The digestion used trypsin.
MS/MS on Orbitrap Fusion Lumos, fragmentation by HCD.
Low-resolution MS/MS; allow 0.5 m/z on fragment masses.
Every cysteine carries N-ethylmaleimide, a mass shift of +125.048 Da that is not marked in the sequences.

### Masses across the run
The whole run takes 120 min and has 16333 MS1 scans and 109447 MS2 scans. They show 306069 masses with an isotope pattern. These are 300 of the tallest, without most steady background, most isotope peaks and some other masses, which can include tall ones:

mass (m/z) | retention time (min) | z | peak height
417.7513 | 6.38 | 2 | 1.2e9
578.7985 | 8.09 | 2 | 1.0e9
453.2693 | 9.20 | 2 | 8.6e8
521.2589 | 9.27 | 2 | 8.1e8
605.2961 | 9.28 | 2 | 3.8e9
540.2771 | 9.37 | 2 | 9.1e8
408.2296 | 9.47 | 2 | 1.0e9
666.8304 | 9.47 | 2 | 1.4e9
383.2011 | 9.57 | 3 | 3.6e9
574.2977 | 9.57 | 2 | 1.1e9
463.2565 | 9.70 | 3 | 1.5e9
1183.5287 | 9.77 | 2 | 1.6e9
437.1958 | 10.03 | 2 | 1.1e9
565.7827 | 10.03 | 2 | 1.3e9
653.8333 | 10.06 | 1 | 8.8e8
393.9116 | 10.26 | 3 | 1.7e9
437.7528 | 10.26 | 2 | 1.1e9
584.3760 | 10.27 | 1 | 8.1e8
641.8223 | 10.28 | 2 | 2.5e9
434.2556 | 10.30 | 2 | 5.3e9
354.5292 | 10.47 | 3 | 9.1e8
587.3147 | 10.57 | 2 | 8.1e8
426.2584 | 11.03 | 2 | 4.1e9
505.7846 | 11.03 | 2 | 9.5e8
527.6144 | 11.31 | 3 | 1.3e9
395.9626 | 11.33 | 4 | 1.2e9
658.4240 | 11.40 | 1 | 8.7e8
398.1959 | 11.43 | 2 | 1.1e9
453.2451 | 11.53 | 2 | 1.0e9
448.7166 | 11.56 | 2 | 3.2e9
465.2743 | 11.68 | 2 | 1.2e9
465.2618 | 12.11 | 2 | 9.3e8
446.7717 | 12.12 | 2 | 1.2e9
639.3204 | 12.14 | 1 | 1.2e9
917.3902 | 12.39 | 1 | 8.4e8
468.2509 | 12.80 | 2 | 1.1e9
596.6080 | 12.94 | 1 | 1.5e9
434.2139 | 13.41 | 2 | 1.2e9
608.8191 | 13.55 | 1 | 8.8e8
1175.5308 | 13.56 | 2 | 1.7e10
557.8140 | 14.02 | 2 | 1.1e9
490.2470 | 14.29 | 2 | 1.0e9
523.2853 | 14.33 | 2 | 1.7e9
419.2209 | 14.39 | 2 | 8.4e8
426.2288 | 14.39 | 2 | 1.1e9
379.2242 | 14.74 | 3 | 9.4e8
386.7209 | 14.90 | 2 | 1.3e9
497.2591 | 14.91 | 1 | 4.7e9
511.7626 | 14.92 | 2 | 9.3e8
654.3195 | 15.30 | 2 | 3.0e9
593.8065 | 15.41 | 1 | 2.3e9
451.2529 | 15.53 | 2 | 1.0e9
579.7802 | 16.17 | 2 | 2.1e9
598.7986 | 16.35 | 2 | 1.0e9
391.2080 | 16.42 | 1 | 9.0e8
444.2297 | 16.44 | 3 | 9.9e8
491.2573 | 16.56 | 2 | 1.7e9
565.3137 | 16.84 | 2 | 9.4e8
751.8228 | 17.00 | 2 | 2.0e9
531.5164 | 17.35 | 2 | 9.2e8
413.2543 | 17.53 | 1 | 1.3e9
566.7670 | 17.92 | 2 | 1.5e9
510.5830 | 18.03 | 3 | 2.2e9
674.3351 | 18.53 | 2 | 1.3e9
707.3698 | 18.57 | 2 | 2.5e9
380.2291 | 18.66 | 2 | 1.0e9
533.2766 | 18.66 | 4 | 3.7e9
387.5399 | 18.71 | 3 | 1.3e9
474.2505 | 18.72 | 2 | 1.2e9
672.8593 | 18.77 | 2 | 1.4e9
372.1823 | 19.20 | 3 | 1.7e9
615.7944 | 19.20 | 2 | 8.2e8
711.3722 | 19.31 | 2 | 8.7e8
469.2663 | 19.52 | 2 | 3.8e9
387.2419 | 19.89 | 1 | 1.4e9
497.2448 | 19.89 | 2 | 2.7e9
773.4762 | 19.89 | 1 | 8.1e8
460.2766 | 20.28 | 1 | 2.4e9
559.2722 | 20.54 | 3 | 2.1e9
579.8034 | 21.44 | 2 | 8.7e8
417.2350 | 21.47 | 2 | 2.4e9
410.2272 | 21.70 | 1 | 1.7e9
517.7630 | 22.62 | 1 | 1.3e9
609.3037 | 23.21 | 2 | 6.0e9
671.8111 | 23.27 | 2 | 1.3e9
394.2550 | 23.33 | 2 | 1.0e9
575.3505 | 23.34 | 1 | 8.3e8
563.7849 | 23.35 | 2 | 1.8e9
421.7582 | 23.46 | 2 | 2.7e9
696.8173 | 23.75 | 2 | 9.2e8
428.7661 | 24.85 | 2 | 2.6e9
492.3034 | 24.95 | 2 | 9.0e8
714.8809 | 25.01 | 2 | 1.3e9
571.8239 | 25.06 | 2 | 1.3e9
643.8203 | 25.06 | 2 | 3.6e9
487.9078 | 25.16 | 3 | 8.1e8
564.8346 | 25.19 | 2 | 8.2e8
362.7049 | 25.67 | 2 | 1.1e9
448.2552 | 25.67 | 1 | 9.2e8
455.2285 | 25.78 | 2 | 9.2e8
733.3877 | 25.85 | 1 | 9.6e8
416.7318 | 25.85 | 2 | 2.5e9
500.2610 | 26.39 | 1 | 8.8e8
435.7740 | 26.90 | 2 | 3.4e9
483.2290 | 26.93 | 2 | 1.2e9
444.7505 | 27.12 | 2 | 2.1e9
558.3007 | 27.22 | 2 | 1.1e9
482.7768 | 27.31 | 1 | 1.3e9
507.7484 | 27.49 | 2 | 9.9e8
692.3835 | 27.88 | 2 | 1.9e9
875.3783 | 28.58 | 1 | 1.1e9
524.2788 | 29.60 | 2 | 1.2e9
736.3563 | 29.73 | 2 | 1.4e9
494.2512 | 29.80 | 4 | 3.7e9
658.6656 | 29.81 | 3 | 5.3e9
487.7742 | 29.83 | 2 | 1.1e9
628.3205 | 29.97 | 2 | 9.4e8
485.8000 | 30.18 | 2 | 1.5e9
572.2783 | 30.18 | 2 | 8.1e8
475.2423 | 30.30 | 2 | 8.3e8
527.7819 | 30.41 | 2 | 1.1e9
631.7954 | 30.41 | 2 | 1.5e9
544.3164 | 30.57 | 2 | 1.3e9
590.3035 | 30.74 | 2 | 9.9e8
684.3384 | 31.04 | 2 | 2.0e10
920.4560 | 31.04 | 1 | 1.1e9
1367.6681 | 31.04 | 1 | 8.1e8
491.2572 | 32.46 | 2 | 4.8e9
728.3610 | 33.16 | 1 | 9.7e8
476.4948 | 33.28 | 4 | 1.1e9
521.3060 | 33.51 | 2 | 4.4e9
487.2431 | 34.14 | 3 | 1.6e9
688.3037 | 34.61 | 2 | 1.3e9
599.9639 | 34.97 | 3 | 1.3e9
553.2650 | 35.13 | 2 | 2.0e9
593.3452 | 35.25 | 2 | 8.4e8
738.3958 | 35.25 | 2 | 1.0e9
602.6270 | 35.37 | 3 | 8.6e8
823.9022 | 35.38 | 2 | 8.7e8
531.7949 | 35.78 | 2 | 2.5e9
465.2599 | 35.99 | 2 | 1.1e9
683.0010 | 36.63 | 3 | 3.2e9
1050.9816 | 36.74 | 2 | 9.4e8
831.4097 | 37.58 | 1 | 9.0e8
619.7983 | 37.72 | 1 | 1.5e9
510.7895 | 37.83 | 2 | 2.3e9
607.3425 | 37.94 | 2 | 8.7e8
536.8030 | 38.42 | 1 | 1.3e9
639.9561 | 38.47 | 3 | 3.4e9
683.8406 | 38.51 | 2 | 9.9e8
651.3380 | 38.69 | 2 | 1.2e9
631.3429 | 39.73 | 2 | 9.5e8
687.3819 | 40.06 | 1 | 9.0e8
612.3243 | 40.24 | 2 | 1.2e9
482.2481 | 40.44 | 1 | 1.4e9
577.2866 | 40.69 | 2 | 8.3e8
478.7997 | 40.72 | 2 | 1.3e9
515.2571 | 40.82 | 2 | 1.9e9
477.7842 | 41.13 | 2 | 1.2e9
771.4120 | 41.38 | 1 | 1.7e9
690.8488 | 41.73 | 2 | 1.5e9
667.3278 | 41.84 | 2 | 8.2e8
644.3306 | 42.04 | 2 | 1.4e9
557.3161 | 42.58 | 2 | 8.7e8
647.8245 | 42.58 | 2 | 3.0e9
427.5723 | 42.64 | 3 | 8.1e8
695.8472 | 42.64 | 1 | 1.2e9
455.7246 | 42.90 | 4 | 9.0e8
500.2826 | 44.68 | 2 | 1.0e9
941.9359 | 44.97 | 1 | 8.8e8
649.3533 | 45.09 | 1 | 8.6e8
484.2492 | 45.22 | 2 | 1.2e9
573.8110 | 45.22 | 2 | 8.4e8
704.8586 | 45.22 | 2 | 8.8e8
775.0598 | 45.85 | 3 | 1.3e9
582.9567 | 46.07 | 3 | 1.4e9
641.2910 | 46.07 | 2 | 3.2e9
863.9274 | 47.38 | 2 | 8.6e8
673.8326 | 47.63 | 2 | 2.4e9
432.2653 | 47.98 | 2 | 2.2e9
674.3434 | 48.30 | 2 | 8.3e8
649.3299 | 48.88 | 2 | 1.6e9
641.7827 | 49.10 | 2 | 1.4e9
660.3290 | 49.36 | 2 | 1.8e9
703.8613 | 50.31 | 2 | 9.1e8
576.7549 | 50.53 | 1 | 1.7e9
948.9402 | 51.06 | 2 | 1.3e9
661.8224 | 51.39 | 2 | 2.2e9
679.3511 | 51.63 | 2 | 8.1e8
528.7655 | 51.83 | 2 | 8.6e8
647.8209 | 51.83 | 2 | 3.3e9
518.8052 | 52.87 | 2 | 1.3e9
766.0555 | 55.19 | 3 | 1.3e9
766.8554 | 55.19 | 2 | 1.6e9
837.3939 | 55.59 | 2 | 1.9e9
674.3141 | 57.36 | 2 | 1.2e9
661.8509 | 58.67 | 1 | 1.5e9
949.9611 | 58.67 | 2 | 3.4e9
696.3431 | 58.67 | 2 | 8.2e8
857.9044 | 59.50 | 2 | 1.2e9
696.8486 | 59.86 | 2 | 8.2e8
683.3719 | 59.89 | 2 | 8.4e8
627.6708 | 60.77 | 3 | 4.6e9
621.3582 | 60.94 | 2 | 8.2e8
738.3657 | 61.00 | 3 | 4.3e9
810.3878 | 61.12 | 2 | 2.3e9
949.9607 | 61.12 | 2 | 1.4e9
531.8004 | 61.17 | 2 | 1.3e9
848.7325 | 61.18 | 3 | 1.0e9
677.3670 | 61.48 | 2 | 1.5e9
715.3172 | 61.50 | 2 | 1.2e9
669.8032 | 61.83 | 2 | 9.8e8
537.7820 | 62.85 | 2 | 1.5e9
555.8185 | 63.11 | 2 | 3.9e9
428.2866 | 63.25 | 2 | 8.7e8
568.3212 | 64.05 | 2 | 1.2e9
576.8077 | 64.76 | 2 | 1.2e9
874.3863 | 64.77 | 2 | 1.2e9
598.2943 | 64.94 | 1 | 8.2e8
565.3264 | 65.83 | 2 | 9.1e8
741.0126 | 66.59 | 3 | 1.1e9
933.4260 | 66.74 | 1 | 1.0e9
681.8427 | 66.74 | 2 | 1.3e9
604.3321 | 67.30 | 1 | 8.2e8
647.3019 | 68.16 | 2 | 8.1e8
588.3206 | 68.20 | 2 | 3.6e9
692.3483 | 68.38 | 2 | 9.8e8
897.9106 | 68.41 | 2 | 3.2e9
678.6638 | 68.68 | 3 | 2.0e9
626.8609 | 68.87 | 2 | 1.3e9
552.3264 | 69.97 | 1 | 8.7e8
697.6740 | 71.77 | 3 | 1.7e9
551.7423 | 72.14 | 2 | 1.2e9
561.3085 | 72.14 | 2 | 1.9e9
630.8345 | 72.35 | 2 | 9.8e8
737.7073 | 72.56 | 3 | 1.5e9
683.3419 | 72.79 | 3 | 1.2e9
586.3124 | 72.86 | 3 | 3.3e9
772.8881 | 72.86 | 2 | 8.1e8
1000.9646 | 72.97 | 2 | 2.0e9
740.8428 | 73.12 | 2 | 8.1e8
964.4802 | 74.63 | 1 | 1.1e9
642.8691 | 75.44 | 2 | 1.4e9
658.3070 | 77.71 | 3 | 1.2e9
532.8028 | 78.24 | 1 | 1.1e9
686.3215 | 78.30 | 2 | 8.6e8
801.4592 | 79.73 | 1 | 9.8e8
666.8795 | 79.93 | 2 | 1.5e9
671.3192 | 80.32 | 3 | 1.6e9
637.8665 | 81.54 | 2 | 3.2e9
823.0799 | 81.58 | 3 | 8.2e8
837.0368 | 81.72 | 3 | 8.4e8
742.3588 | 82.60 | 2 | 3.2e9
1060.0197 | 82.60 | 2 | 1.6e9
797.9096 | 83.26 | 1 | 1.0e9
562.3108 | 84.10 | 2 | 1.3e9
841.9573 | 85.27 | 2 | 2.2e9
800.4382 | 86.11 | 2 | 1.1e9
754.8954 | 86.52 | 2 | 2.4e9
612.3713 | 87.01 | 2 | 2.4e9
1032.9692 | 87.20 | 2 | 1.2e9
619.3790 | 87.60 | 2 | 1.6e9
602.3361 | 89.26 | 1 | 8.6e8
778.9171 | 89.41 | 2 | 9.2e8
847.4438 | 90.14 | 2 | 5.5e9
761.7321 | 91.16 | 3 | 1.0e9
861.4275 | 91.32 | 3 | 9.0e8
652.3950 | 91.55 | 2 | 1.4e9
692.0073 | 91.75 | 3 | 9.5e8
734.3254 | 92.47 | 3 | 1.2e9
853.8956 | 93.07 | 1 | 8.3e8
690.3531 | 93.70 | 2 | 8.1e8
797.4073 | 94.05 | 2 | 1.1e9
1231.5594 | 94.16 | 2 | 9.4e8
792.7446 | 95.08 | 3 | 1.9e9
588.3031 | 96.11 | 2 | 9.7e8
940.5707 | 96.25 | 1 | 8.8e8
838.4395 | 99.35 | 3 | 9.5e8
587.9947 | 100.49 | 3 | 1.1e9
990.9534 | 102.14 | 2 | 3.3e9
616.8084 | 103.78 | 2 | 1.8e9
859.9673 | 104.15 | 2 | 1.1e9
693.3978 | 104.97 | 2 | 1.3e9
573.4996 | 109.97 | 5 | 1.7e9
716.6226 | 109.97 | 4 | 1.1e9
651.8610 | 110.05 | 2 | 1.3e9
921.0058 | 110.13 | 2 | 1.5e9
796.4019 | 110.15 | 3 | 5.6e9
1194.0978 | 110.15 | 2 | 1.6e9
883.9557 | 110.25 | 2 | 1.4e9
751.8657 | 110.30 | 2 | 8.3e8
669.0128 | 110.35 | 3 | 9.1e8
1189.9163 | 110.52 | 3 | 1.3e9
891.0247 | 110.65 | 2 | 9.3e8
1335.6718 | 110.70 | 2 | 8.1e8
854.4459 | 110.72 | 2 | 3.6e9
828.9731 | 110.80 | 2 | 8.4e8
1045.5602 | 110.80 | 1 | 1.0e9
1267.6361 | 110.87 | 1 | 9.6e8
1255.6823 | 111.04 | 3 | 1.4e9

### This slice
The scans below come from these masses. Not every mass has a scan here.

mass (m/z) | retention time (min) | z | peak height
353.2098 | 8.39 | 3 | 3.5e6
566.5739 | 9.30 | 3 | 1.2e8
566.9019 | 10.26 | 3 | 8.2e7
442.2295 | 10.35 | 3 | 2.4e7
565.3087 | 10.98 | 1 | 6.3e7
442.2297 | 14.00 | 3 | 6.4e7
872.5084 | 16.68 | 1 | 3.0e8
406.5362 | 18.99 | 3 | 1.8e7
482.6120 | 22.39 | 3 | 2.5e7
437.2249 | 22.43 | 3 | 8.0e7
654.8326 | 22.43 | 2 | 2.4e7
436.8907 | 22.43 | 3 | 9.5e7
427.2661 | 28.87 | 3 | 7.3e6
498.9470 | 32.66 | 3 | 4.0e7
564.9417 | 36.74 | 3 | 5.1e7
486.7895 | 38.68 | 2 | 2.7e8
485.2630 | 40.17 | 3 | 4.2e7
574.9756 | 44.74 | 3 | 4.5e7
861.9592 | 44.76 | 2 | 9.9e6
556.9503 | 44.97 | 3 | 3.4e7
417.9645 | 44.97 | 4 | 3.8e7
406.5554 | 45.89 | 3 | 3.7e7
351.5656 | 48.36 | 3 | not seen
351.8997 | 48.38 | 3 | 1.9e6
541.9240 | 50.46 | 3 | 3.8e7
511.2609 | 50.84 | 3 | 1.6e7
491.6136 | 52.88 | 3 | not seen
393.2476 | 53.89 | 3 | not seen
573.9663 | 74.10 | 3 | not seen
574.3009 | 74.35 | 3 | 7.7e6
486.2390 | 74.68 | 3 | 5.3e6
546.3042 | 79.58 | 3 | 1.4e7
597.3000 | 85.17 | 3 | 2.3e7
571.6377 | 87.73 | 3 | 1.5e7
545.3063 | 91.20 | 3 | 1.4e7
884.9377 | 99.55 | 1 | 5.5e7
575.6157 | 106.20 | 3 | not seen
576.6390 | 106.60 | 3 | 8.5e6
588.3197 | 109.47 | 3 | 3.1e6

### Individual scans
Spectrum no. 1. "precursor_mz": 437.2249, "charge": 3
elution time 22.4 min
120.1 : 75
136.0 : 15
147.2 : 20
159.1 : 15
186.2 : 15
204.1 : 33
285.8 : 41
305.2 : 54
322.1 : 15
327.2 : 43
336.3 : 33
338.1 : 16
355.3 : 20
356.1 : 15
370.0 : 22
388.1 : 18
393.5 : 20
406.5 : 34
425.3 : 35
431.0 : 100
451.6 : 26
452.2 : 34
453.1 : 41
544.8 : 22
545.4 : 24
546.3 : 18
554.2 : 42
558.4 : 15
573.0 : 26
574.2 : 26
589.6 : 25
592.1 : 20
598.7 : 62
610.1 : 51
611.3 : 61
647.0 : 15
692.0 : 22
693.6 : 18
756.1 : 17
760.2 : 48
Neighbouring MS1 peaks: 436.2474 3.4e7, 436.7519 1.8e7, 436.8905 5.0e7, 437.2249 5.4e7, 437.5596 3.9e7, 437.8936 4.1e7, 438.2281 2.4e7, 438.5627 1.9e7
Fragment assignments:
- y_1, 147.2
- y_2, 204.1
- y_3, 305.2
- y_4, 452.2
- y_6, 610.1
- y_11(2+), 598.7
- b_3, 322.1
- y_2-18, 186.2
- b_11-18(2+), 573.0
- precursor-18(3+), 431.0
- immonium F, 120.1
Rank 1: LAHEFTGTFTGK picked at isotope +1 (confidence 99%)

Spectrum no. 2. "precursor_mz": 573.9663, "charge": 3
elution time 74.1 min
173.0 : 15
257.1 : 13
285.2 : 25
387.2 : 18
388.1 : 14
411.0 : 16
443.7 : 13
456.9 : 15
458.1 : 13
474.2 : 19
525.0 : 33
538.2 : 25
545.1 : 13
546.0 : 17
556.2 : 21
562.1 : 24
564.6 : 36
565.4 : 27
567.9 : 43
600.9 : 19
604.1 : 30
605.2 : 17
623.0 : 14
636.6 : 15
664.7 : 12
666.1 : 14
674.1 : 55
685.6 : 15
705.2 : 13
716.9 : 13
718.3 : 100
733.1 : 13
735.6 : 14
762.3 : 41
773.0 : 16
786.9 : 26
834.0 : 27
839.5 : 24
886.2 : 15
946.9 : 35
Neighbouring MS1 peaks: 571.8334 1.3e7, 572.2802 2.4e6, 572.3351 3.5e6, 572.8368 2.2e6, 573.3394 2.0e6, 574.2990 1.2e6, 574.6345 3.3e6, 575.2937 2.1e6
Fragment assignments:
- y_4, 545.1
- y_5, 674.1
- y_6, 773.0
- y_6(2+), 387.2
- y_7, 886.2
- y_7(2+), 443.7
- y_9(2+), 600.9
- y_10(2+), 636.6
- y_11(2+), 718.3
- y_12(2+), 786.9
- b_5, 705.2
- b_6, 834.0
- b_7(2+), 474.2
- y_12(3+) or b_12(3+), 525.0
- precursor-18(3+), 567.9
Rank 1: FHYAWELVEEIRK (confidence 99%)

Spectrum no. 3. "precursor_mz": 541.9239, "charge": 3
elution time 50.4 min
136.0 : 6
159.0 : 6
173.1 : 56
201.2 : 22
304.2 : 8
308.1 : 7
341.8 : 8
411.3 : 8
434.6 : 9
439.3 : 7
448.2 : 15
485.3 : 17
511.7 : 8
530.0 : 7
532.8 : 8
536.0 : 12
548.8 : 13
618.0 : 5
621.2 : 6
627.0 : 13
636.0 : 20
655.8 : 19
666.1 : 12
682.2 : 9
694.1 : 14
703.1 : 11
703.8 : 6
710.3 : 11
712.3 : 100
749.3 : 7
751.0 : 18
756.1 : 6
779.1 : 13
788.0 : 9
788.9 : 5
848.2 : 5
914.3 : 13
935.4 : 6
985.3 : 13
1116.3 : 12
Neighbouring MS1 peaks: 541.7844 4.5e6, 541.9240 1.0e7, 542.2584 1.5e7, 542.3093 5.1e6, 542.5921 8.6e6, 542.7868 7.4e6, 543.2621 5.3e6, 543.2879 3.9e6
Fragment assignments:
- y_3, 448.2
- y_5, 636.0
- y_6, 751.0
- y_7, 914.3
- y_8, 985.3
- y_9, 1116.3
- y_10(2+), 627.0
- y_11(2+), 655.8
- y_12(2+), 712.3
- b_2, 201.2
- b_7, 710.3
- b_6-18, 621.2
- a_2, 173.1
- precursor-18(3+), 536.0
- immonium Y, 136.0
- immonium W, 159.0
Rank 1: SIIGHMAYDSTSWR (confidence 99%)

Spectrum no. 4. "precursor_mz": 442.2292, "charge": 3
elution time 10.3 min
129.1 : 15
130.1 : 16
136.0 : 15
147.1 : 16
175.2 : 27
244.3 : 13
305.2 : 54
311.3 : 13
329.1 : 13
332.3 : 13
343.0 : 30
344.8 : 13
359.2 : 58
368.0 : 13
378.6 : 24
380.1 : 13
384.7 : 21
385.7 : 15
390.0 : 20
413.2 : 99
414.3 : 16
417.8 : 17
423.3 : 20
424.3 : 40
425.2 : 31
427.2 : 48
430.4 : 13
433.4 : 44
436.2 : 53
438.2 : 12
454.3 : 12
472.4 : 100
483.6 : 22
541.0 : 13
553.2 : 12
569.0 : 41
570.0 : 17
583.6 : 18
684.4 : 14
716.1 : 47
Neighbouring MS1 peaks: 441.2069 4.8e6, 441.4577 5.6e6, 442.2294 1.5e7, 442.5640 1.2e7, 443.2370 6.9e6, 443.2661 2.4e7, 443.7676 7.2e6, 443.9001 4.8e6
Fragment assignments:
- y_1, 175.2
- y_3, 359.2
- y_4, 472.4
- y_5(2+), 305.2
- y_6(2+), 378.6
- b_3, 343.0
- b_5, 569.0
- b_6, 716.1
- b_7(2+), 427.2
- b_8(2+), 483.6
- precursor-18(3+), 436.2
Rank 1: GERPEFHLSPR (confidence 99%)

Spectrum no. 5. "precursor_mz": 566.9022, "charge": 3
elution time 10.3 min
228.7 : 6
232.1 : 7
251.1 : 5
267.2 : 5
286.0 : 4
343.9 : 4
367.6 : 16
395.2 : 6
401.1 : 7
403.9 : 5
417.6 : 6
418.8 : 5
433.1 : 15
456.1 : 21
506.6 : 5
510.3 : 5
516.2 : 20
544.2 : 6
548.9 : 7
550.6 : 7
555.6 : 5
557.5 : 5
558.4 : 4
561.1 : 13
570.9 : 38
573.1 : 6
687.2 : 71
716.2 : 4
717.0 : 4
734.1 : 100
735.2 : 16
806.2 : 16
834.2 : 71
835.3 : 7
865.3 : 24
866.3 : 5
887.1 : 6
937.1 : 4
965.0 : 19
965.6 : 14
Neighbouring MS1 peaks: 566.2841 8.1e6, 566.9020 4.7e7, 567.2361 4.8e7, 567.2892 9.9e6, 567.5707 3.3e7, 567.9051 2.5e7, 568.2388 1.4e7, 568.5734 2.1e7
Fragment assignments:
- y_2, 232.1
- y_4, 456.1
- y_4(2+), 228.7
- y_5, 570.9
- y_5(2+), 286.0
- y_6, 734.1
- y_6(2+), 367.6
- y_7, 865.3
- y_7(2+), 433.1
- y_8(2+), 506.6
- b_3, 401.1
- b_4, 516.2
- b_5, 573.1
- b_6, 687.2
- b_7, 834.2
- b_7(2+), 417.6
- y_6-18, 716.2
- precursor-18(3+), 561.1
- y_6 13C, 735.2
- b_7 13C, 835.3
- y_7 13C, 866.3
Rank 1: RDEN[+0.9840]GNFMYDSHGR (confidence 95%)

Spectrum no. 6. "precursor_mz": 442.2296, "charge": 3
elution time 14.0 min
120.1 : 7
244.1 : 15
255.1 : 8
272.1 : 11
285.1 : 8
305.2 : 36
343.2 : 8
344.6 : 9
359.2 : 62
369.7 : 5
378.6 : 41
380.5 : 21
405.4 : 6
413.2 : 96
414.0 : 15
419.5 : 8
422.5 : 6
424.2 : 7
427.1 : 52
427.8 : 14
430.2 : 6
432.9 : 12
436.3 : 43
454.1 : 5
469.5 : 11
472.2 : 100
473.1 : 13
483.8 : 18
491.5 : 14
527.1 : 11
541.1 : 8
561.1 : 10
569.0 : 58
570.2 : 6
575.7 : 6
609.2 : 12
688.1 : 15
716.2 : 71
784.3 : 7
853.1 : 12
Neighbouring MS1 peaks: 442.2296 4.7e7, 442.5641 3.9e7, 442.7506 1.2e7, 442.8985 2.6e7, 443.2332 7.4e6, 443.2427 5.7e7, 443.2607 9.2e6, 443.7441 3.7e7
Same precursor as scan 4, but 4 min later. The peaks in common include that scan's b_5, b_6, b_7(2+), b_8(2+), y_3, y_4, y_5(2+) and y_6(2+).
Fragment assignments:
- y_2, 272.1
- y_3, 359.2
- y_4, 472.2
- y_5, 609.2
- y_5(2+), 305.2
- y_6(2+), 378.6
- y_8(2+), 491.5
- b_3, 343.2
- b_5, 569.0
- b_6, 716.2
- b_7, 853.1
- b_7(2+), 427.1
- b_8(2+), 483.8
- b_9(2+), 527.1
- b_10(2+), 575.7
- y_2-17, 255.1
- y_4-18, 454.1
- y_6-18(2+), 369.7
- y_9-17(2+) or y_9-18(2+), 561.1
- precursor-18(3+), 436.3
- immonium F, 120.1
- y_4 13C, 473.1
Rank 1: GERPEFHLSPR (confidence 99%)

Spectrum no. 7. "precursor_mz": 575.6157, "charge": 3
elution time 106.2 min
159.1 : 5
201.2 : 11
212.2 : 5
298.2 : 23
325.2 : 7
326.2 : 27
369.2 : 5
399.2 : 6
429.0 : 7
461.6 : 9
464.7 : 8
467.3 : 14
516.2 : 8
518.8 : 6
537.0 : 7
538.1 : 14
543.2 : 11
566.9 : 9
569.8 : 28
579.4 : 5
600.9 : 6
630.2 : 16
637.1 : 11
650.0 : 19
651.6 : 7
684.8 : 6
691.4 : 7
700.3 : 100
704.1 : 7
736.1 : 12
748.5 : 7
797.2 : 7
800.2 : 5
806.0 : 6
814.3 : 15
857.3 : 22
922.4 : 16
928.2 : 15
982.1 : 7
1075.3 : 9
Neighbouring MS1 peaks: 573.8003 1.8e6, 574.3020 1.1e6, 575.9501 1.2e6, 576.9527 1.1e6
Fragment assignments:
- y_3, 369.2
- y_4, 516.2
- y_5, 630.2
- y_7, 800.2
- y_8, 857.3
- y_8(2+), 429.0
- y_9, 928.2
- y_9(2+), 464.7
- y_10, 1075.3
- y_10(2+), 538.1
- y_12(2+), 651.6
- y_13(2+), 700.3
- y_13(3+), 467.3
- y_14(2+), 814.3
- y_14(3+), 543.2
- b_2, 326.2
- b_4, 537.0
- b_5, 650.0
- b_6, 797.2
- b_9, 982.1
- a_2, 298.2
- precursor-18(3+), 569.8
Rank 1: PCPNIFAGGLNFHGR (confidence 99%)

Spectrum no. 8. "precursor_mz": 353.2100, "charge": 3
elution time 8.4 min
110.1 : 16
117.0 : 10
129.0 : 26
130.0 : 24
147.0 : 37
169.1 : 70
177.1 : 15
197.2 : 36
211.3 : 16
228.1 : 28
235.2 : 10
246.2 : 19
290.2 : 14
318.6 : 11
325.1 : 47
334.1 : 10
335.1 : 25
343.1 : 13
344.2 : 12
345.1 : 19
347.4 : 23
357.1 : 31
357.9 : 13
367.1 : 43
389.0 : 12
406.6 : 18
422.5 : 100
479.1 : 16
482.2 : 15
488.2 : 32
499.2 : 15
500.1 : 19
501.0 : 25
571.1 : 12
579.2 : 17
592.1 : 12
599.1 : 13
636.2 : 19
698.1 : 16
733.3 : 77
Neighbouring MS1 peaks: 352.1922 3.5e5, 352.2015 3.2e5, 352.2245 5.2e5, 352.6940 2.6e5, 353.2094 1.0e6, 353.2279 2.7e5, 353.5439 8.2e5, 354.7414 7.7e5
Fragment assignments:
- y_1, 147.0
- y_2, 246.2
- y_3, 345.1
- y_4, 482.2
- y_5, 579.2
- y_5(2+), 290.2
- y_6, 636.2
- y_6(2+), 318.6
- y_7, 733.3
- y_7(2+), 367.1
- b_2, 197.2
- b_3, 325.1
- b_5, 479.1
- b_7(2+), 357.1
- b_8(2+), 406.6
- y_1-18, 129.0
- y_2-18, 228.1
- a_2, 169.1
- precursor-18(3+), 347.4
- immonium H, 110.1
Rank 1: PVQPGPHVVK (confidence 99%)

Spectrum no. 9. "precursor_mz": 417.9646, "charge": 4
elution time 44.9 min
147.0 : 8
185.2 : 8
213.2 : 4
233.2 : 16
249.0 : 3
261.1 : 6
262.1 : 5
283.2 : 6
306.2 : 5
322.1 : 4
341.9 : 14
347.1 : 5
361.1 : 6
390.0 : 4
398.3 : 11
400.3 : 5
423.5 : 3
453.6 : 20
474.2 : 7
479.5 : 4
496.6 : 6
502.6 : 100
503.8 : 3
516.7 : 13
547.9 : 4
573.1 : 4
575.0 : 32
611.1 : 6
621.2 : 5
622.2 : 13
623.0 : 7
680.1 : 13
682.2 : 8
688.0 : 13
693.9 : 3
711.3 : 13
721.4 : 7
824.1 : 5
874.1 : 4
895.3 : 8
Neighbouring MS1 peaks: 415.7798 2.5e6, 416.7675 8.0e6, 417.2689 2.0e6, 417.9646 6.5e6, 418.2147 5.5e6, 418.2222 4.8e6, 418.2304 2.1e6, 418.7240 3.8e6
Fragment assignments:
- y_1, 147.0
- y_3, 361.1
- y_4, 474.2
- y_5, 611.1
- y_5(2+), 306.2
- y_6(2+), 341.9
- y_7(2+), 398.3
- y_11(2+), 680.1
- y_11(3+), 453.6
- y_12(3+), 502.6
- b_5, 711.3
- a_2, 283.2
Rank 1: YFRDEYIAHIVDK (confidence 99%)

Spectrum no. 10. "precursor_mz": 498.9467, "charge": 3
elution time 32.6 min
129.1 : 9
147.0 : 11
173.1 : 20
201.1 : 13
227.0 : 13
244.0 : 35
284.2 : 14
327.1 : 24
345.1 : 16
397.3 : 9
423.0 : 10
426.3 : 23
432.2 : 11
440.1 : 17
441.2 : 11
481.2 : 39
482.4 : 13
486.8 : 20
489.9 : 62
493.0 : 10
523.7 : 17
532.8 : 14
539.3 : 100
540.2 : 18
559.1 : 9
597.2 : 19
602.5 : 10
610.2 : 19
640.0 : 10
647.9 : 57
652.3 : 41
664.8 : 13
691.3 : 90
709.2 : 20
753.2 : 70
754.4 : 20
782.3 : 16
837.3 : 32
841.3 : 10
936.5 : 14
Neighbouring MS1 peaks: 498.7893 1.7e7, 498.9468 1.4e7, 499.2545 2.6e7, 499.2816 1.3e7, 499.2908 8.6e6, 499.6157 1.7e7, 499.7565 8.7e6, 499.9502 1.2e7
Fragment assignments:
- y_1, 147.0
- y_2, 284.2
- y_3, 397.3
- y_5, 610.2
- y_6, 709.2
- y_7, 837.3
- y_8, 936.5
- y_9(2+), 532.8
- y_11(2+), 647.9
- y_11(3+), 432.2
- y_12(2+), 691.3
- b_2, 201.1
- b_5, 559.1
- y_10(2+) or b_11-18(2+), 597.2
- precursor-18(3+), 493.0
Rank 1: LSTEQVQVNVIHK (confidence 99%)

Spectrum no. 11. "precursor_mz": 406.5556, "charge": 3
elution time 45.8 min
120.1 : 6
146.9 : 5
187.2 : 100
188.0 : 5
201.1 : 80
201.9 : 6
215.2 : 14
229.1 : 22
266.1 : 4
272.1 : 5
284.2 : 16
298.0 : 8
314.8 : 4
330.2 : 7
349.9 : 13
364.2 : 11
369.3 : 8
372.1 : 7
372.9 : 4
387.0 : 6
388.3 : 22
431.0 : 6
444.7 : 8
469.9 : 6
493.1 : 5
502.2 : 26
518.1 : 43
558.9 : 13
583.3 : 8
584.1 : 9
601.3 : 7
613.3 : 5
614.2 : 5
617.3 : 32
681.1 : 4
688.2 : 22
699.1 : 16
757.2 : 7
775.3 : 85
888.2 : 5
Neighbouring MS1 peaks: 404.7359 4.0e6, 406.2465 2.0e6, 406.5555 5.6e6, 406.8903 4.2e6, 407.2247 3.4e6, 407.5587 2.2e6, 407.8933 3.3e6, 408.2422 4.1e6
Fragment assignments:
- y_1, 146.9
- y_2, 284.2
- y_4, 518.1
- y_5, 617.3
- y_6, 688.2
- y_7, 775.3
- y_7(2+), 388.3
- y_8(2+), 444.7
- y_9(2+), 502.2
- y_10(2+), 558.9
- b_2, 215.2
- b_3, 330.2
- b_6, 601.3
- b_6-18, 583.3
- a_2, 187.2
- immonium F, 120.1
Rank 1: TLDISAVSFHK (confidence 99%)

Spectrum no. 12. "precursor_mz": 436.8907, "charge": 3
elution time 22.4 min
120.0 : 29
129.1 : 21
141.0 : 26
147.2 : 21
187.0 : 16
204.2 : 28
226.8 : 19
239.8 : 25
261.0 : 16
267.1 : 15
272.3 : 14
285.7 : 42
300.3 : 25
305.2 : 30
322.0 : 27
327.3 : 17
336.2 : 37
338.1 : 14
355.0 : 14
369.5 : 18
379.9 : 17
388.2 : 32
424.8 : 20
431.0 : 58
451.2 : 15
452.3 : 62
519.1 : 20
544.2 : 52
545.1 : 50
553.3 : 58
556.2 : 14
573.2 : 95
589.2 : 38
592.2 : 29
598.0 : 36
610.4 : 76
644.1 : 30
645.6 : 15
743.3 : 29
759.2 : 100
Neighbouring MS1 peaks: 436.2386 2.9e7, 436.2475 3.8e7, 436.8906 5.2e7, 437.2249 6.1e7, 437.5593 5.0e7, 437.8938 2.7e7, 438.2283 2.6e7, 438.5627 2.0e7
Fragment assignments:
- y_1, 147.2
- y_2, 204.2
- y_3, 305.2
- y_4, 452.3
- y_5, 553.3
- y_6, 610.4
- b_4, 451.2
- y_1-18, 129.1
- precursor-18(3+), 431.0
- immonium F, 120.0
Rank 1: LAHEFTGTFTGK (confidence 99%)

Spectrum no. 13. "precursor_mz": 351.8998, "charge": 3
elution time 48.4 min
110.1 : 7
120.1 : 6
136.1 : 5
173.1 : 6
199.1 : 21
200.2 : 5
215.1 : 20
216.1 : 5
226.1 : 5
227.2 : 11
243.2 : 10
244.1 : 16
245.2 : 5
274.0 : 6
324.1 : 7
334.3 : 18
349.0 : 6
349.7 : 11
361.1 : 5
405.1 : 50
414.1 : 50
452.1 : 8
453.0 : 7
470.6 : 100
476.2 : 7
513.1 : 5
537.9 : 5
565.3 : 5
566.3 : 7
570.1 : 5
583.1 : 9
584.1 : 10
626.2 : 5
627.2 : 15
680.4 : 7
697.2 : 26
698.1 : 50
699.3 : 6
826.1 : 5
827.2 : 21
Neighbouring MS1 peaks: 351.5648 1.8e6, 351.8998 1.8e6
Fragment assignments:
- y_2, 244.1
- y_6(2+), 349.7
- y_7(2+), 414.1
- y_8(2+), 470.6
- b_2, 227.2
- b_7(2+), 405.1
- y_2-18, 226.1
- y_6-17, 680.4
- a_2, 199.1
Rank 1: ILEALRIPK picked at isotope +1 (confidence 99%)

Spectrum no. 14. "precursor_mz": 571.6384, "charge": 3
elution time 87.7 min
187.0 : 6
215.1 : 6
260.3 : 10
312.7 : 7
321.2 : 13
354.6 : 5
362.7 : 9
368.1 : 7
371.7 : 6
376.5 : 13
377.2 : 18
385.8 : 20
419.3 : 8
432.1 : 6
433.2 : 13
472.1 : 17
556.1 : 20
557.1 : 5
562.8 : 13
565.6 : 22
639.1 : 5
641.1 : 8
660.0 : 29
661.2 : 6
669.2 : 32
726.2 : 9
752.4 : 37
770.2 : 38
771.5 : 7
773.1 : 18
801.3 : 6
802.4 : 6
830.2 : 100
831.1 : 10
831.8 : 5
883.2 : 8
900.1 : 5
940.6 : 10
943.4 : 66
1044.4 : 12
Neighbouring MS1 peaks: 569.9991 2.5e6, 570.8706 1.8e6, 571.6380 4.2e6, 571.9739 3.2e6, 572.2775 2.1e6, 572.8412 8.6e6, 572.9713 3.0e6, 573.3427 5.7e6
Fragment assignments:
- y_2, 260.3
- y_4, 432.1
- y_5, 660.0
- y_6, 773.1
- y_7, 830.2
- y_8, 943.4
- y_8(2+), 472.1
- y_9, 1044.4
- b_5, 556.1
- b_6, 669.2
- b_7, 770.2
- b_7(2+), 385.8
- b_8, 883.2
- b_9, 940.6
- b_7-18(2+), 376.5
- b_8-18(2+), 433.2
- precursor-18(3+), 565.6
- b_5 13C, 557.1
- y_5 13C, 661.2
- y_7 13C, 831.1
Rank 1: GRLDNLTIGLCGDLK (confidence 99%)

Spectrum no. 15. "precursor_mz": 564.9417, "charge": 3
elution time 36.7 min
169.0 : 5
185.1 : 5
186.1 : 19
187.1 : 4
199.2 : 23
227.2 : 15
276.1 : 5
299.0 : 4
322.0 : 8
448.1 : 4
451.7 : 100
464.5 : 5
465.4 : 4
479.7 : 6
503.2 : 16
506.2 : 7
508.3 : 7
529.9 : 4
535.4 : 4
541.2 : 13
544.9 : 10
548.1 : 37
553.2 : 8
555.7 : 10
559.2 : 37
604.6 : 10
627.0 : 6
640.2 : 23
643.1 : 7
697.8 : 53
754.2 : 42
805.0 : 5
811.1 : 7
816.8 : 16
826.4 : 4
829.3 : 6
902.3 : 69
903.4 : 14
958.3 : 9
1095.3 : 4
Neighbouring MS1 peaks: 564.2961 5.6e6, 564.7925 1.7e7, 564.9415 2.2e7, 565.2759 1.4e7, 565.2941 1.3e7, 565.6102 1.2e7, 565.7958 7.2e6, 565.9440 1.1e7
Fragment assignments:
- y_4, 506.2
- y_5, 643.1
- y_5(2+), 322.0
- y_8, 958.3
- y_8(2+), 479.7
- y_9, 1095.3
- y_9(2+), 548.1
- y_10(2+), 604.6
- y_11(2+), 640.2
- y_12(2+), 697.8
- y_13(2+), 754.2
- y_13(3+), 503.2
- y_14(3+), 541.2
- b_2, 186.1
- b_3, 299.0
- y_7-17, 826.4
- b_2-17, 169.0
- precursor-18(3+), 559.2
Rank 1: ANLDAIHDTVHEMAR (confidence 99%)

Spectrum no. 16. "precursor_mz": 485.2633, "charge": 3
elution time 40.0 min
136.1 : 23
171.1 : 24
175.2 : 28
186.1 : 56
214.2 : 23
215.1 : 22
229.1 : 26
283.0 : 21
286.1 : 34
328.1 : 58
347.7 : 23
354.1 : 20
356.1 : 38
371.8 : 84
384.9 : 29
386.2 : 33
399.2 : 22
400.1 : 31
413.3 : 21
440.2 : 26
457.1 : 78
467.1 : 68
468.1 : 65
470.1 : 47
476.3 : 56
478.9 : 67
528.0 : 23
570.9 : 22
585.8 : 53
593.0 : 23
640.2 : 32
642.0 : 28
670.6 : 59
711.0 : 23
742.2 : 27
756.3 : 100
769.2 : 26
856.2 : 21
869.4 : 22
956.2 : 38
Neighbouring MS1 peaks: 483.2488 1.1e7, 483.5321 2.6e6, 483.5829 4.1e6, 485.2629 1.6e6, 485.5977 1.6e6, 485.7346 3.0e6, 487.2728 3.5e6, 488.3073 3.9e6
Fragment assignments:
- y_1, 175.2
- y_3, 413.3
- y_4, 470.1
- y_6, 640.2
- y_7(2+), 356.1
- y_9, 869.4
- y_10, 956.2
- y_10(2+), 478.9
- y_11(2+), 528.0
- y_12(2+), 585.8
- y_14(2+), 670.6
- b_2, 171.1
- b_4, 399.2
- b_8(2+), 371.8
- b_7 or y_13(2+), 642.0
Rank 1: LGIDVSGTAGIGHTR (confidence 99%)

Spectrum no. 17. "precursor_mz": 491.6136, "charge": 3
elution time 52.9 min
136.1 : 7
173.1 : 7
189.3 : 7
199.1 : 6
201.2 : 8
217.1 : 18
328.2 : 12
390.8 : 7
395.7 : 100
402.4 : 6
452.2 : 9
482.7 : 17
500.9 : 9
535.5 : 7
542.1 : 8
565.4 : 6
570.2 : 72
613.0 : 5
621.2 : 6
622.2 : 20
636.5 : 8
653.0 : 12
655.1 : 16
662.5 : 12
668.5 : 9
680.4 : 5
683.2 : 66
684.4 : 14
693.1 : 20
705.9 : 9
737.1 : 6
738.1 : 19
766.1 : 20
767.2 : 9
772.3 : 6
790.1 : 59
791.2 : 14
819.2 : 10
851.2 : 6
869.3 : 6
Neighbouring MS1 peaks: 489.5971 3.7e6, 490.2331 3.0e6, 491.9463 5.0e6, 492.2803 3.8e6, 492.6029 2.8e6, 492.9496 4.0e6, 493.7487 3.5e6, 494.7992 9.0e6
Fragment assignments:
- y_6, 622.2
- y_7, 693.1
- y_8, 790.1
- y_8(2+), 395.7
- y_9(2+), 452.2
- b_2(2+), 136.1
- b_5, 570.2
- b_6, 683.2
- b_7(2+), 390.8
- b_8, 851.2
- y_8-18, 772.3
- a_5, 542.1
- y_8 13C, 791.2
Rank 1: NREGLLPAGFTVAK (confidence 99%)

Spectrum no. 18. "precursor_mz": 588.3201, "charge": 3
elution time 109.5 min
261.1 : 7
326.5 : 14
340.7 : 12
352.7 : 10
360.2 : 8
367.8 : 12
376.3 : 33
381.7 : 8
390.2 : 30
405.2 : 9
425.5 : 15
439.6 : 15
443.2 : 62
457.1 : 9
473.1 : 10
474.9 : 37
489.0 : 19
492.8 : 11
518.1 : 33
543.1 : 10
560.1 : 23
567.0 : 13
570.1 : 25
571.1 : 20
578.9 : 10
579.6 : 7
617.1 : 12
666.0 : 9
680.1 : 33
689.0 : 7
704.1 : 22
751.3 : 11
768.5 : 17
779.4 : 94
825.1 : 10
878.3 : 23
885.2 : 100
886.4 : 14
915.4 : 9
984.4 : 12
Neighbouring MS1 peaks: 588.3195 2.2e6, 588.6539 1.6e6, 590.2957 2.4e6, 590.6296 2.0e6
Fragment assignments:
- y_2, 367.8
- y_5, 689.0
- y_7, 885.2
- y_7(2+), 443.2
- y_8, 984.4
- y_8(2+), 492.8
- b_5, 567.0
- b_6, 680.1
- b_6(2+), 340.7
- b_7, 779.4
- b_7(2+), 390.2
- b_8, 878.3
- b_8(2+), 439.6
- y_7 13C, 886.4
Rank 1: MGHIQLVVPVAHIWY (confidence 99%)

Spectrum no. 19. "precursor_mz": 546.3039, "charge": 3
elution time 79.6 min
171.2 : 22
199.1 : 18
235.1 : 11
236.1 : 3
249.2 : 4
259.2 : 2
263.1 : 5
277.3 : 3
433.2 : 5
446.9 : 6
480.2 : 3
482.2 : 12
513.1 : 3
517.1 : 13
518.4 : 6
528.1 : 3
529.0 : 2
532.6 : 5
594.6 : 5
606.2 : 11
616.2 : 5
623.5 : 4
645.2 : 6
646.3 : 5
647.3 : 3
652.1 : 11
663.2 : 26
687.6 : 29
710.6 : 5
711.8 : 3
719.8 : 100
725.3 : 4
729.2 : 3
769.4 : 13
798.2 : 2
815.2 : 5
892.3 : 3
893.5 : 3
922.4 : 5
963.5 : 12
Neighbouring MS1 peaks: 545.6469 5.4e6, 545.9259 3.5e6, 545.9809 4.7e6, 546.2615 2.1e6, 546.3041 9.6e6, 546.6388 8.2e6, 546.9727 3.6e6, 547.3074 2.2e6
Fragment assignments:
- y_4, 517.1
- y_4(2+), 259.2
- y_5, 616.2
- y_6, 729.2
- y_8, 963.5
- y_8(2+), 482.2
- y_10(2+), 606.2
- y_11(2+), 663.2
- y_12(2+), 719.8
- y_13(2+), 769.4
- b_2, 199.1
- a_2, 171.2
Rank 1: VVLNFTPHLVPMNR (confidence 99%)

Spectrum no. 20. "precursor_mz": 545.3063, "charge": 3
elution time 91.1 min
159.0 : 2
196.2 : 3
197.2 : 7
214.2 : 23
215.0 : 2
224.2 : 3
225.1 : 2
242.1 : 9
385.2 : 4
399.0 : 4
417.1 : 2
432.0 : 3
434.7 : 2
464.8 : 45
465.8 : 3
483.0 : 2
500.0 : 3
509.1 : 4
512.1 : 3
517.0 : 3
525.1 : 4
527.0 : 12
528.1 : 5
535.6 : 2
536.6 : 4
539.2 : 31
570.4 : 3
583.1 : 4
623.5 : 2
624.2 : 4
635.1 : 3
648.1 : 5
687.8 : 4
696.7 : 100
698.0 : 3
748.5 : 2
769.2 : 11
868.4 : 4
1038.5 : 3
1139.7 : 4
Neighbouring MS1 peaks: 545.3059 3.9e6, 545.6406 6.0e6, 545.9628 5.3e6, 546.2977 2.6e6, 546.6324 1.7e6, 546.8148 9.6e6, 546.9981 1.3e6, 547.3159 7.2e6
Fragment assignments:
- y_3, 399.0
- y_4, 512.1
- y_5, 583.1
- y_6, 769.2
- y_6(2+), 385.2
- y_7, 868.4
- y_7(2+), 434.7
- y_9, 1038.5
- y_10(2+), 570.4
- y_13(2+), 696.7
- y_13(3+), 464.8
- b_2, 242.1
- a_2, 214.2
- precursor-18(3+), 539.2
- immonium W, 159.0
Rank 1: QIPGVTGLVWALHDK (confidence 99%)

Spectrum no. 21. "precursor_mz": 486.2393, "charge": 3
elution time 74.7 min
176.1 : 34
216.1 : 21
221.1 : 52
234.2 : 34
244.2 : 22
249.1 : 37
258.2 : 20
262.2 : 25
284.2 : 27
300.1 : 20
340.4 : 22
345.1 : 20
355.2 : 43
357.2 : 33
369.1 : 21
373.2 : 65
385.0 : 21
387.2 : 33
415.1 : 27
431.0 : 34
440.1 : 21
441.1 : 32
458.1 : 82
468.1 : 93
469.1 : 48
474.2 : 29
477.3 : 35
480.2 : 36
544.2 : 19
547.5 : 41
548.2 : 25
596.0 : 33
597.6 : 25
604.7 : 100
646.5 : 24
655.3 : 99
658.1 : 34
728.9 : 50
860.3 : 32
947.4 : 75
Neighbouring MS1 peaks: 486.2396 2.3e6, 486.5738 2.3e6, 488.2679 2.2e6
Fragment assignments:
- y_2, 284.2
- y_3(2+), 216.1
- y_4, 544.2
- y_5, 658.1
- y_6(3+), 244.2
- y_7, 860.3
- y_8, 947.4
- y_8(2+), 474.2
- y_9(2+), 547.5
- y_10(2+), 604.7
- y_11(2+), 655.3
- b_2, 249.1
- b_3-18, 345.1
- a_2, 221.1
- y_7(2+) or y_3, 431.0
- precursor-18(3+), 480.2
Rank 1: FTNFSMANLFHK (confidence 99%)

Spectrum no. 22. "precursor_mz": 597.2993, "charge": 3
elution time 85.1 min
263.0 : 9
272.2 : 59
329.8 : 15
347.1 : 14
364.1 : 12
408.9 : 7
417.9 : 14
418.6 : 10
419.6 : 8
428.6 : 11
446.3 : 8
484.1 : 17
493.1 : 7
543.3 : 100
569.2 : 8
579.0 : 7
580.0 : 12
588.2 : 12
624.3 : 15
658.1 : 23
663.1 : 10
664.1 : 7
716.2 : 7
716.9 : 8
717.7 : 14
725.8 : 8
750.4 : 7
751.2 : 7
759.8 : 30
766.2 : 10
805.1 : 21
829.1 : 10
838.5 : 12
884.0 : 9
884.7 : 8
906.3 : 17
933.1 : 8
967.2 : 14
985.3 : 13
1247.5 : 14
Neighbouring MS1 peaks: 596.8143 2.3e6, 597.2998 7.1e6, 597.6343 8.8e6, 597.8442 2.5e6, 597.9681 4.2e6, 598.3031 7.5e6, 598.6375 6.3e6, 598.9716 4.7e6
Fragment assignments:
- y_3, 347.1
- y_4, 446.3
- y_5, 543.3
- y_6, 658.1
- y_6(2+), 329.8
- y_7, 805.1
- y_8, 906.3
- y_13(2+), 759.8
- b_9, 985.3
- b_9(2+), 493.1
- b_11, 1247.5
- b_11(2+), 624.3
- b_9-18(2+), 484.1
- b_3 or y_5(2+), 272.2
Rank 1: N[+0.9840]GVFNHTLTFDPVTAR (confidence 70%) / NGVFN[+0.9840]HTLTFDPVTAR (confidence 10%) / something else (confidence 20%)
Too few site-determining ions to place the modification firmly.

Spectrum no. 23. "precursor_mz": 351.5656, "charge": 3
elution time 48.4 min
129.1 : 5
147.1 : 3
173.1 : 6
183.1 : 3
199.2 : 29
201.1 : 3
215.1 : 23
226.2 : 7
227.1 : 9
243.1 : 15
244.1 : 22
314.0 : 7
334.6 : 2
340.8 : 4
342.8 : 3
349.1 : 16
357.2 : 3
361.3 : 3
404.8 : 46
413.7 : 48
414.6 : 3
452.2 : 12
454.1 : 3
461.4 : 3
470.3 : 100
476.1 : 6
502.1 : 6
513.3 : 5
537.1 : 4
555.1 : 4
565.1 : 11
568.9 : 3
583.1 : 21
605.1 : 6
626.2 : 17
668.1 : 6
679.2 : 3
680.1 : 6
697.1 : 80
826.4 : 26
Fragment assignments:
- y_1, 147.1
- y_2, 244.1
- y_3, 357.2
- y_4, 513.3
- y_5, 626.2
- y_6, 697.1
- y_7, 826.4
- y_7(2+), 413.7
- y_8(2+), 470.3
- b_2, 227.1
- y_1-18, 129.1
- a_2, 199.2
- y_6(2+) or b_6(2+), 349.1
- y_7-18(2+) or b_7(2+), 404.8
Rank 1: ILEALRIPK (confidence 99%)

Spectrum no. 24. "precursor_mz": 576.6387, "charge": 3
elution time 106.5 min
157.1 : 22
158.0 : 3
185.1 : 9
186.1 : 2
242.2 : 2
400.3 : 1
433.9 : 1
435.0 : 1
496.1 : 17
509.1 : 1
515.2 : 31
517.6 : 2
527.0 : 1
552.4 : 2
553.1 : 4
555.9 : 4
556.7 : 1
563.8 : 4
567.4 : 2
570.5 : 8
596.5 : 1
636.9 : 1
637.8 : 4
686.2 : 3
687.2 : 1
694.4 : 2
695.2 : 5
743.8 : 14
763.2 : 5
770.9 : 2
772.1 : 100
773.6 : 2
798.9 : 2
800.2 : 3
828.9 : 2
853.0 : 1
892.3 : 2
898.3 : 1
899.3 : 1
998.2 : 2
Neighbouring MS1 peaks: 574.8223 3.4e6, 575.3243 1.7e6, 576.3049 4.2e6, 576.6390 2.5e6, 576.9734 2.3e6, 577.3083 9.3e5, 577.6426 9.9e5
Fragment assignments:
- y_6, 686.2
- y_10(2+), 563.8
- y_11(2+), 637.8
- y_13(2+), 743.8
- y_13(3+), 496.1
- y_14(2+), 772.1
- y_14(3+), 515.2
- b_2, 185.1
- a_2, 157.1
- precursor-18(3+), 570.5
- y_6 13C, 687.2
Rank 1: ALGPDFEVVLHDLSSK picked at isotope +1 (confidence 99%)

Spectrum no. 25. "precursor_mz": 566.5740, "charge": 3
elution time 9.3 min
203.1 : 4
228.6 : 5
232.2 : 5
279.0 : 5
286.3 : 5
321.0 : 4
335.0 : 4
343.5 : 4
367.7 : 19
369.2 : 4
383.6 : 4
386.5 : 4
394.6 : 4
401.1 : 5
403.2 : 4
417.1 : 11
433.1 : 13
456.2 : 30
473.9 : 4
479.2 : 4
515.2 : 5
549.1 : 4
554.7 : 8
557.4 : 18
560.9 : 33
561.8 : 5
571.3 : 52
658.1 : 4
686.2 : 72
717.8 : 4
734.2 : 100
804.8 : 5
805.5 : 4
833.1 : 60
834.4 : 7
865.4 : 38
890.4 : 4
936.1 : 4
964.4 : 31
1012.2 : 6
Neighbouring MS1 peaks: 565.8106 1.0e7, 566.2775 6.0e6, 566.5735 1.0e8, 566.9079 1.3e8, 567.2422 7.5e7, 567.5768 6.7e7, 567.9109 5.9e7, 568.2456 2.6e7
Compared with scan 5, the neutral mass is about 0.98 Da lighter. The peaks in common include that scan's y_2, y_4, y_4(2+), y_5, y_6, y_6(2+), y_7 and y_7(2+).
Fragment assignments:
- y_2, 232.2
- y_3, 369.2
- y_4, 456.2
- y_4(2+), 228.6
- y_5, 571.3
- y_6, 734.2
- y_6(2+), 367.7
- y_7, 865.4
- y_7(2+), 433.1
- b_3, 401.1
- b_4, 515.2
- b_6, 686.2
- b_7, 833.1
- b_7(2+), 417.1
- b_8, 964.4
- precursor-18(3+), 560.9
Rank 1: RDENGNFMYDSHGR (confidence 99%)

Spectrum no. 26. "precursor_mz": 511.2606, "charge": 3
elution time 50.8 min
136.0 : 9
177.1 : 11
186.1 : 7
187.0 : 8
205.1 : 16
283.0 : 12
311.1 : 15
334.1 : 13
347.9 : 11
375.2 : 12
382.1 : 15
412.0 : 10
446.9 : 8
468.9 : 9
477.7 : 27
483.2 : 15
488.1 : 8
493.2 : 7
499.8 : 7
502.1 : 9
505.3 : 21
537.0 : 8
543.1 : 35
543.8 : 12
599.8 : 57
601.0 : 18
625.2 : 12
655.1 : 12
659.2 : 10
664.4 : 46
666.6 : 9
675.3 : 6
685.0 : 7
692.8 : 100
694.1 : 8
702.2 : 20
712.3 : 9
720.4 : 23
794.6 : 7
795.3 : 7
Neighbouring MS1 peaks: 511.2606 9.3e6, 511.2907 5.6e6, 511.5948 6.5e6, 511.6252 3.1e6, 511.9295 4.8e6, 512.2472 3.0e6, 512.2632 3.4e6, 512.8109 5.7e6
Fragment assignments:
- y_3, 375.2
- y_4, 488.1
- y_5, 625.2
- y_6, 712.3
- y_8(2+), 477.7
- y_9(2+), 543.1
- y_10(2+), 599.8
- y_11(2+), 664.4
- y_12(2+), 692.8
- b_2, 205.1
- b_3, 334.1
- y_8-18(2+), 468.9
- b_2-18, 187.0
- b_6-17, 675.3
- a_2, 177.1
- precursor-18(3+), 505.3
Rank 1: FGELMNQSHISLR (confidence 99%)

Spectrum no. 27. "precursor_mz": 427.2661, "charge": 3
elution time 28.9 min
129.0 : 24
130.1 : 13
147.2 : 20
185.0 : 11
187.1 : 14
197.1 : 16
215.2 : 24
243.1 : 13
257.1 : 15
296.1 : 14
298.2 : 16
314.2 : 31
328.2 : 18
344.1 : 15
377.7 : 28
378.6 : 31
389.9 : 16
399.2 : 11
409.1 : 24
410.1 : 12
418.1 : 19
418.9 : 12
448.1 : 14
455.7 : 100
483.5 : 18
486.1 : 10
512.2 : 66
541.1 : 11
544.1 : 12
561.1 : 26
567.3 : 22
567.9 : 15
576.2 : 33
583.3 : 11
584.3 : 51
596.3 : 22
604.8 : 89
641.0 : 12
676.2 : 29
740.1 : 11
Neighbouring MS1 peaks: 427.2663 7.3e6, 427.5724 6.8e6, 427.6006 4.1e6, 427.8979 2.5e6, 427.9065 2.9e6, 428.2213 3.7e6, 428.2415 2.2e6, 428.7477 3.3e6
Fragment assignments:
- y_1, 147.2
- y_6, 584.3
- y_9(2+), 455.7
- y_10(2+), 512.2
- y_11(2+), 576.2
- y_12(2+), 604.8
- b_2, 129.0
- b_3, 257.1
Rank 1: AGQIGLRPGIAVK (confidence 99%)

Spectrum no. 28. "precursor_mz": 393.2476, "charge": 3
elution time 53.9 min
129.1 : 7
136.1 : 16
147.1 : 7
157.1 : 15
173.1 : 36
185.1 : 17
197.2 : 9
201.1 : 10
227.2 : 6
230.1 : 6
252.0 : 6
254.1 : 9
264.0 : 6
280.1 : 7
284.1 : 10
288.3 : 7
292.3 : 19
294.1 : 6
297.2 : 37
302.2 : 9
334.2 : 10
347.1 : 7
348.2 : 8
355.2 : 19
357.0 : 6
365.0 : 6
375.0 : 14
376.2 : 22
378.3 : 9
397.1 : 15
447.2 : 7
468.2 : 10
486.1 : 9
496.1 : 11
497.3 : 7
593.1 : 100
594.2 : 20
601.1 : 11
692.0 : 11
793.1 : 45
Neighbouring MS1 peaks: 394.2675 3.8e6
Fragment assignments:
- y_1, 147.1
- y_3, 397.1
- y_4, 496.1
- y_5, 593.1
- y_5(2+), 297.2
- y_6, 692.0
- y_7, 793.1
- b_2, 185.1
- b_5, 486.1
- y_1-18, 129.1
- b_5-18, 468.2
- b_6-18(2+), 284.1
- a_2, 157.1
- a_4, 357.0
- y_5 13C, 594.2
Rank 1: IASITVPVHLK (confidence 99%)

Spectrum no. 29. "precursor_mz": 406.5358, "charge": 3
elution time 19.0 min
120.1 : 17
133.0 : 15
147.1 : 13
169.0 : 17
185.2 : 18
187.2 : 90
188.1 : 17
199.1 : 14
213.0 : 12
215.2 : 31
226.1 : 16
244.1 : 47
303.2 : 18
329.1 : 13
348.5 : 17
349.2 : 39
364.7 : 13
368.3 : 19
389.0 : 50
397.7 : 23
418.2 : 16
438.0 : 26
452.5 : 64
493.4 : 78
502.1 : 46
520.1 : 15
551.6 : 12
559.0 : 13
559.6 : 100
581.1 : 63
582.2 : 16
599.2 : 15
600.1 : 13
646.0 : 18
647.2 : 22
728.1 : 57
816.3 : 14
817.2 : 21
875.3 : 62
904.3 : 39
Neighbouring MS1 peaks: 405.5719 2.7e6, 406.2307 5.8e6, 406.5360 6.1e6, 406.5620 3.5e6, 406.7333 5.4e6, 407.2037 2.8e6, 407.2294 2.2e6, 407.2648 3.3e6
Fragment assignments:
- y_1, 147.1
- y_2, 303.2
- y_3, 418.2
- y_4, 581.1
- y_5, 728.1
- y_5(2+), 364.7
- y_6, 875.3
- y_6(2+), 438.0
- y_7(2+), 502.1
- y_8(2+), 559.6
- b_2, 215.2
- immonium F, 120.1
- y_4 13C, 582.2
Rank 1: VDQFFYDRK (confidence 99%)

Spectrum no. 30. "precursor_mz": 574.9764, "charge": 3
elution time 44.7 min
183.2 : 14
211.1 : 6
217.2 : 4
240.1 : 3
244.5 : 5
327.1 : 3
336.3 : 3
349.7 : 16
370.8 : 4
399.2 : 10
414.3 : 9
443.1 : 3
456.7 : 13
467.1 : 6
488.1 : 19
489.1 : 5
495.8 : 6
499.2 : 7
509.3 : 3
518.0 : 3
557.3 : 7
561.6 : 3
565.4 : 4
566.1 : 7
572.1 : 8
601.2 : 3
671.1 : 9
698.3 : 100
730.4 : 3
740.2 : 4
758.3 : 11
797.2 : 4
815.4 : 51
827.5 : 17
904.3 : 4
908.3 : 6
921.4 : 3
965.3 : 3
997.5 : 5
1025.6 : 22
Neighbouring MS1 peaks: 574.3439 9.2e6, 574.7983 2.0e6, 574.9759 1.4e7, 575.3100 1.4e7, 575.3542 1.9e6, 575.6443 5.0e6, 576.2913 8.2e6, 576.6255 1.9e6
Fragment assignments:
- y_4, 488.1
- y_5, 601.2
- y_6, 698.3
- y_6(2+), 349.7
- y_8, 908.3
- y_9, 965.3
- b_4, 443.1
- b_5, 572.1
- b_6, 671.1
- b_6(2+), 336.3
- b_7, 758.3
- b_8, 815.4
- b_9(2+), 456.7
- b_10, 1025.6
- b_11(2+), 561.6
- b_2-18, 240.1
- b_7-18, 740.2
- b_8-18(2+), 399.2
- y_4 13C, 489.1
Rank 1: RTNAEVSGPIPLPTDR (confidence 99%)

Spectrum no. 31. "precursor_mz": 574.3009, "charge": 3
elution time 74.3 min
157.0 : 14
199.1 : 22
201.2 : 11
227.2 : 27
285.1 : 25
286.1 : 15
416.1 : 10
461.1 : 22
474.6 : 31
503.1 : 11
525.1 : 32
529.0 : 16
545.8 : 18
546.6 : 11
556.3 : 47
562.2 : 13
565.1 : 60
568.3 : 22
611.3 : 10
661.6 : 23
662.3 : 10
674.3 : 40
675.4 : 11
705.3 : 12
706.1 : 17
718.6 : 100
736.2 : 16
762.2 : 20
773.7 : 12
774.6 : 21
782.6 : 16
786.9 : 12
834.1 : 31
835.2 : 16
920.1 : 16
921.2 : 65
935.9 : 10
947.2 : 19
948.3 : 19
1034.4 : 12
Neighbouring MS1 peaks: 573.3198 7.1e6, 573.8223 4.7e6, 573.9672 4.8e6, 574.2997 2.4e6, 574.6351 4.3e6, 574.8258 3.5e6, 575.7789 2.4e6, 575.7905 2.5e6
Fragment assignments:
- y_3, 416.1
- y_5, 674.3
- y_11(2+), 718.6
- y_12(2+), 786.9
- y_12(3+), 525.1
- b_5, 705.3
- b_6, 834.1
- b_7, 947.2
- b_7(2+), 474.6
- b_2 or y_2-18, 285.1
- y_5 13C, 675.4
- b_6 13C, 835.2
Rank 1: FHYAWELVEEIRK picked at isotope +1 (confidence 99%)

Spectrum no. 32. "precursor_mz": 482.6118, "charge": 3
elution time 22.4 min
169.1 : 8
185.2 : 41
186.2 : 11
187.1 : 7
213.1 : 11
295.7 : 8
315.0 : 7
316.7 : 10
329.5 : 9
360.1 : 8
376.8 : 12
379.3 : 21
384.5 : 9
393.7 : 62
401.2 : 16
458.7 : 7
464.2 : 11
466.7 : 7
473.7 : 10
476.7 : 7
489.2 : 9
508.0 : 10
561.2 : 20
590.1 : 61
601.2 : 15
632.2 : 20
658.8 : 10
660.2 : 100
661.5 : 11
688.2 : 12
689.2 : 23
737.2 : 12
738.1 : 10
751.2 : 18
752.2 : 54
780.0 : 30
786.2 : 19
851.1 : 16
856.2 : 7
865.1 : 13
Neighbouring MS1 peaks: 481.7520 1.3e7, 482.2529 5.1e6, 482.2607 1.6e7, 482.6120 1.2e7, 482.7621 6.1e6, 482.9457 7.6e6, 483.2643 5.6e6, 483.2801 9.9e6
Fragment assignments:
- y_3, 360.1
- y_4, 489.2
- y_5, 590.1
- y_6, 689.2
- y_7, 786.2
- y_7(2+), 393.7
- y_9(3+), 315.0
- b_5, 561.2
- b_6, 660.2
- b_7(2+), 379.3
- y_5(2+) or y_8(3+), 295.7
- precursor-18(3+), 476.7
Rank 1: FRISGVPVTEGRK (confidence 95%)

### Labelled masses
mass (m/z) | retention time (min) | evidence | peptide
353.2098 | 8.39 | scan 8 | PVQPGPHVVK
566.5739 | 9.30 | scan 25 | RDENGNFMYDSHGR
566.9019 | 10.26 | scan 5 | RDEN[+0.9840]GNFMYDSHGR
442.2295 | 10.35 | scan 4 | GERPEFHLSPR
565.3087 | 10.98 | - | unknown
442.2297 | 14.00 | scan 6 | GERPEFHLSPR
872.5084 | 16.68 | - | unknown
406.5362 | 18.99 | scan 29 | VDQFFYDRK
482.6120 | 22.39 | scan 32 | FRISGVPVTEGRK
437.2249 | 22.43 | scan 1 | LAHEFTGTFTGK picked at isotope +1
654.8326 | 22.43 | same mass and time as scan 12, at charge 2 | LAHEFTGTFTGK
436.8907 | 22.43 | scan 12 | LAHEFTGTFTGK
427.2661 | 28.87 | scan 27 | AGQIGLRPGIAVK
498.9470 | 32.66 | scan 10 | LSTEQVQVNVIHK
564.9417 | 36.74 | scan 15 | ANLDAIHDTVHEMAR
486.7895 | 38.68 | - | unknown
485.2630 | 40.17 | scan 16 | LGIDVSGTAGIGHTR
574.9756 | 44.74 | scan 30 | RTNAEVSGPIPLPTDR
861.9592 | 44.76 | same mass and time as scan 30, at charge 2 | RTNAEVSGPIPLPTDR
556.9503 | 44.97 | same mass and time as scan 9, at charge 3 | YFRDEYIAHIVDK
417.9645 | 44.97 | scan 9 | YFRDEYIAHIVDK
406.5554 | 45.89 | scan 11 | TLDISAVSFHK
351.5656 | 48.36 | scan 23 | ILEALRIPK
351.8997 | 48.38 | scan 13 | ILEALRIPK picked at isotope +1
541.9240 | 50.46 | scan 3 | SIIGHMAYDSTSWR
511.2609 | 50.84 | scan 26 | FGELMNQSHISLR
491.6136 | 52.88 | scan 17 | NREGLLPAGFTVAK
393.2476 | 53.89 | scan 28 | IASITVPVHLK
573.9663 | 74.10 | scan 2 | FHYAWELVEEIRK
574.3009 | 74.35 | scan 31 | FHYAWELVEEIRK picked at isotope +1
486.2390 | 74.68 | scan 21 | FTNFSMANLFHK
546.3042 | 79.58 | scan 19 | VVLNFTPHLVPMNR
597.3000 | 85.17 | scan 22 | N[+0.9840]GVFNHTLTFDPVTAR (site uncertain)
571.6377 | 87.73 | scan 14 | GRLDNLTIGLCGDLK
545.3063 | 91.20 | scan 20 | QIPGVTGLVWALHDK
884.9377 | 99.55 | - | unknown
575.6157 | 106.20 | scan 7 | PCPNIFAGGLNFHGR
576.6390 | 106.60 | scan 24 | ALGPDFEVVLHDLSSK picked at isotope +1
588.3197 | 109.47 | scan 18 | MGHIQLVVPVAHIWY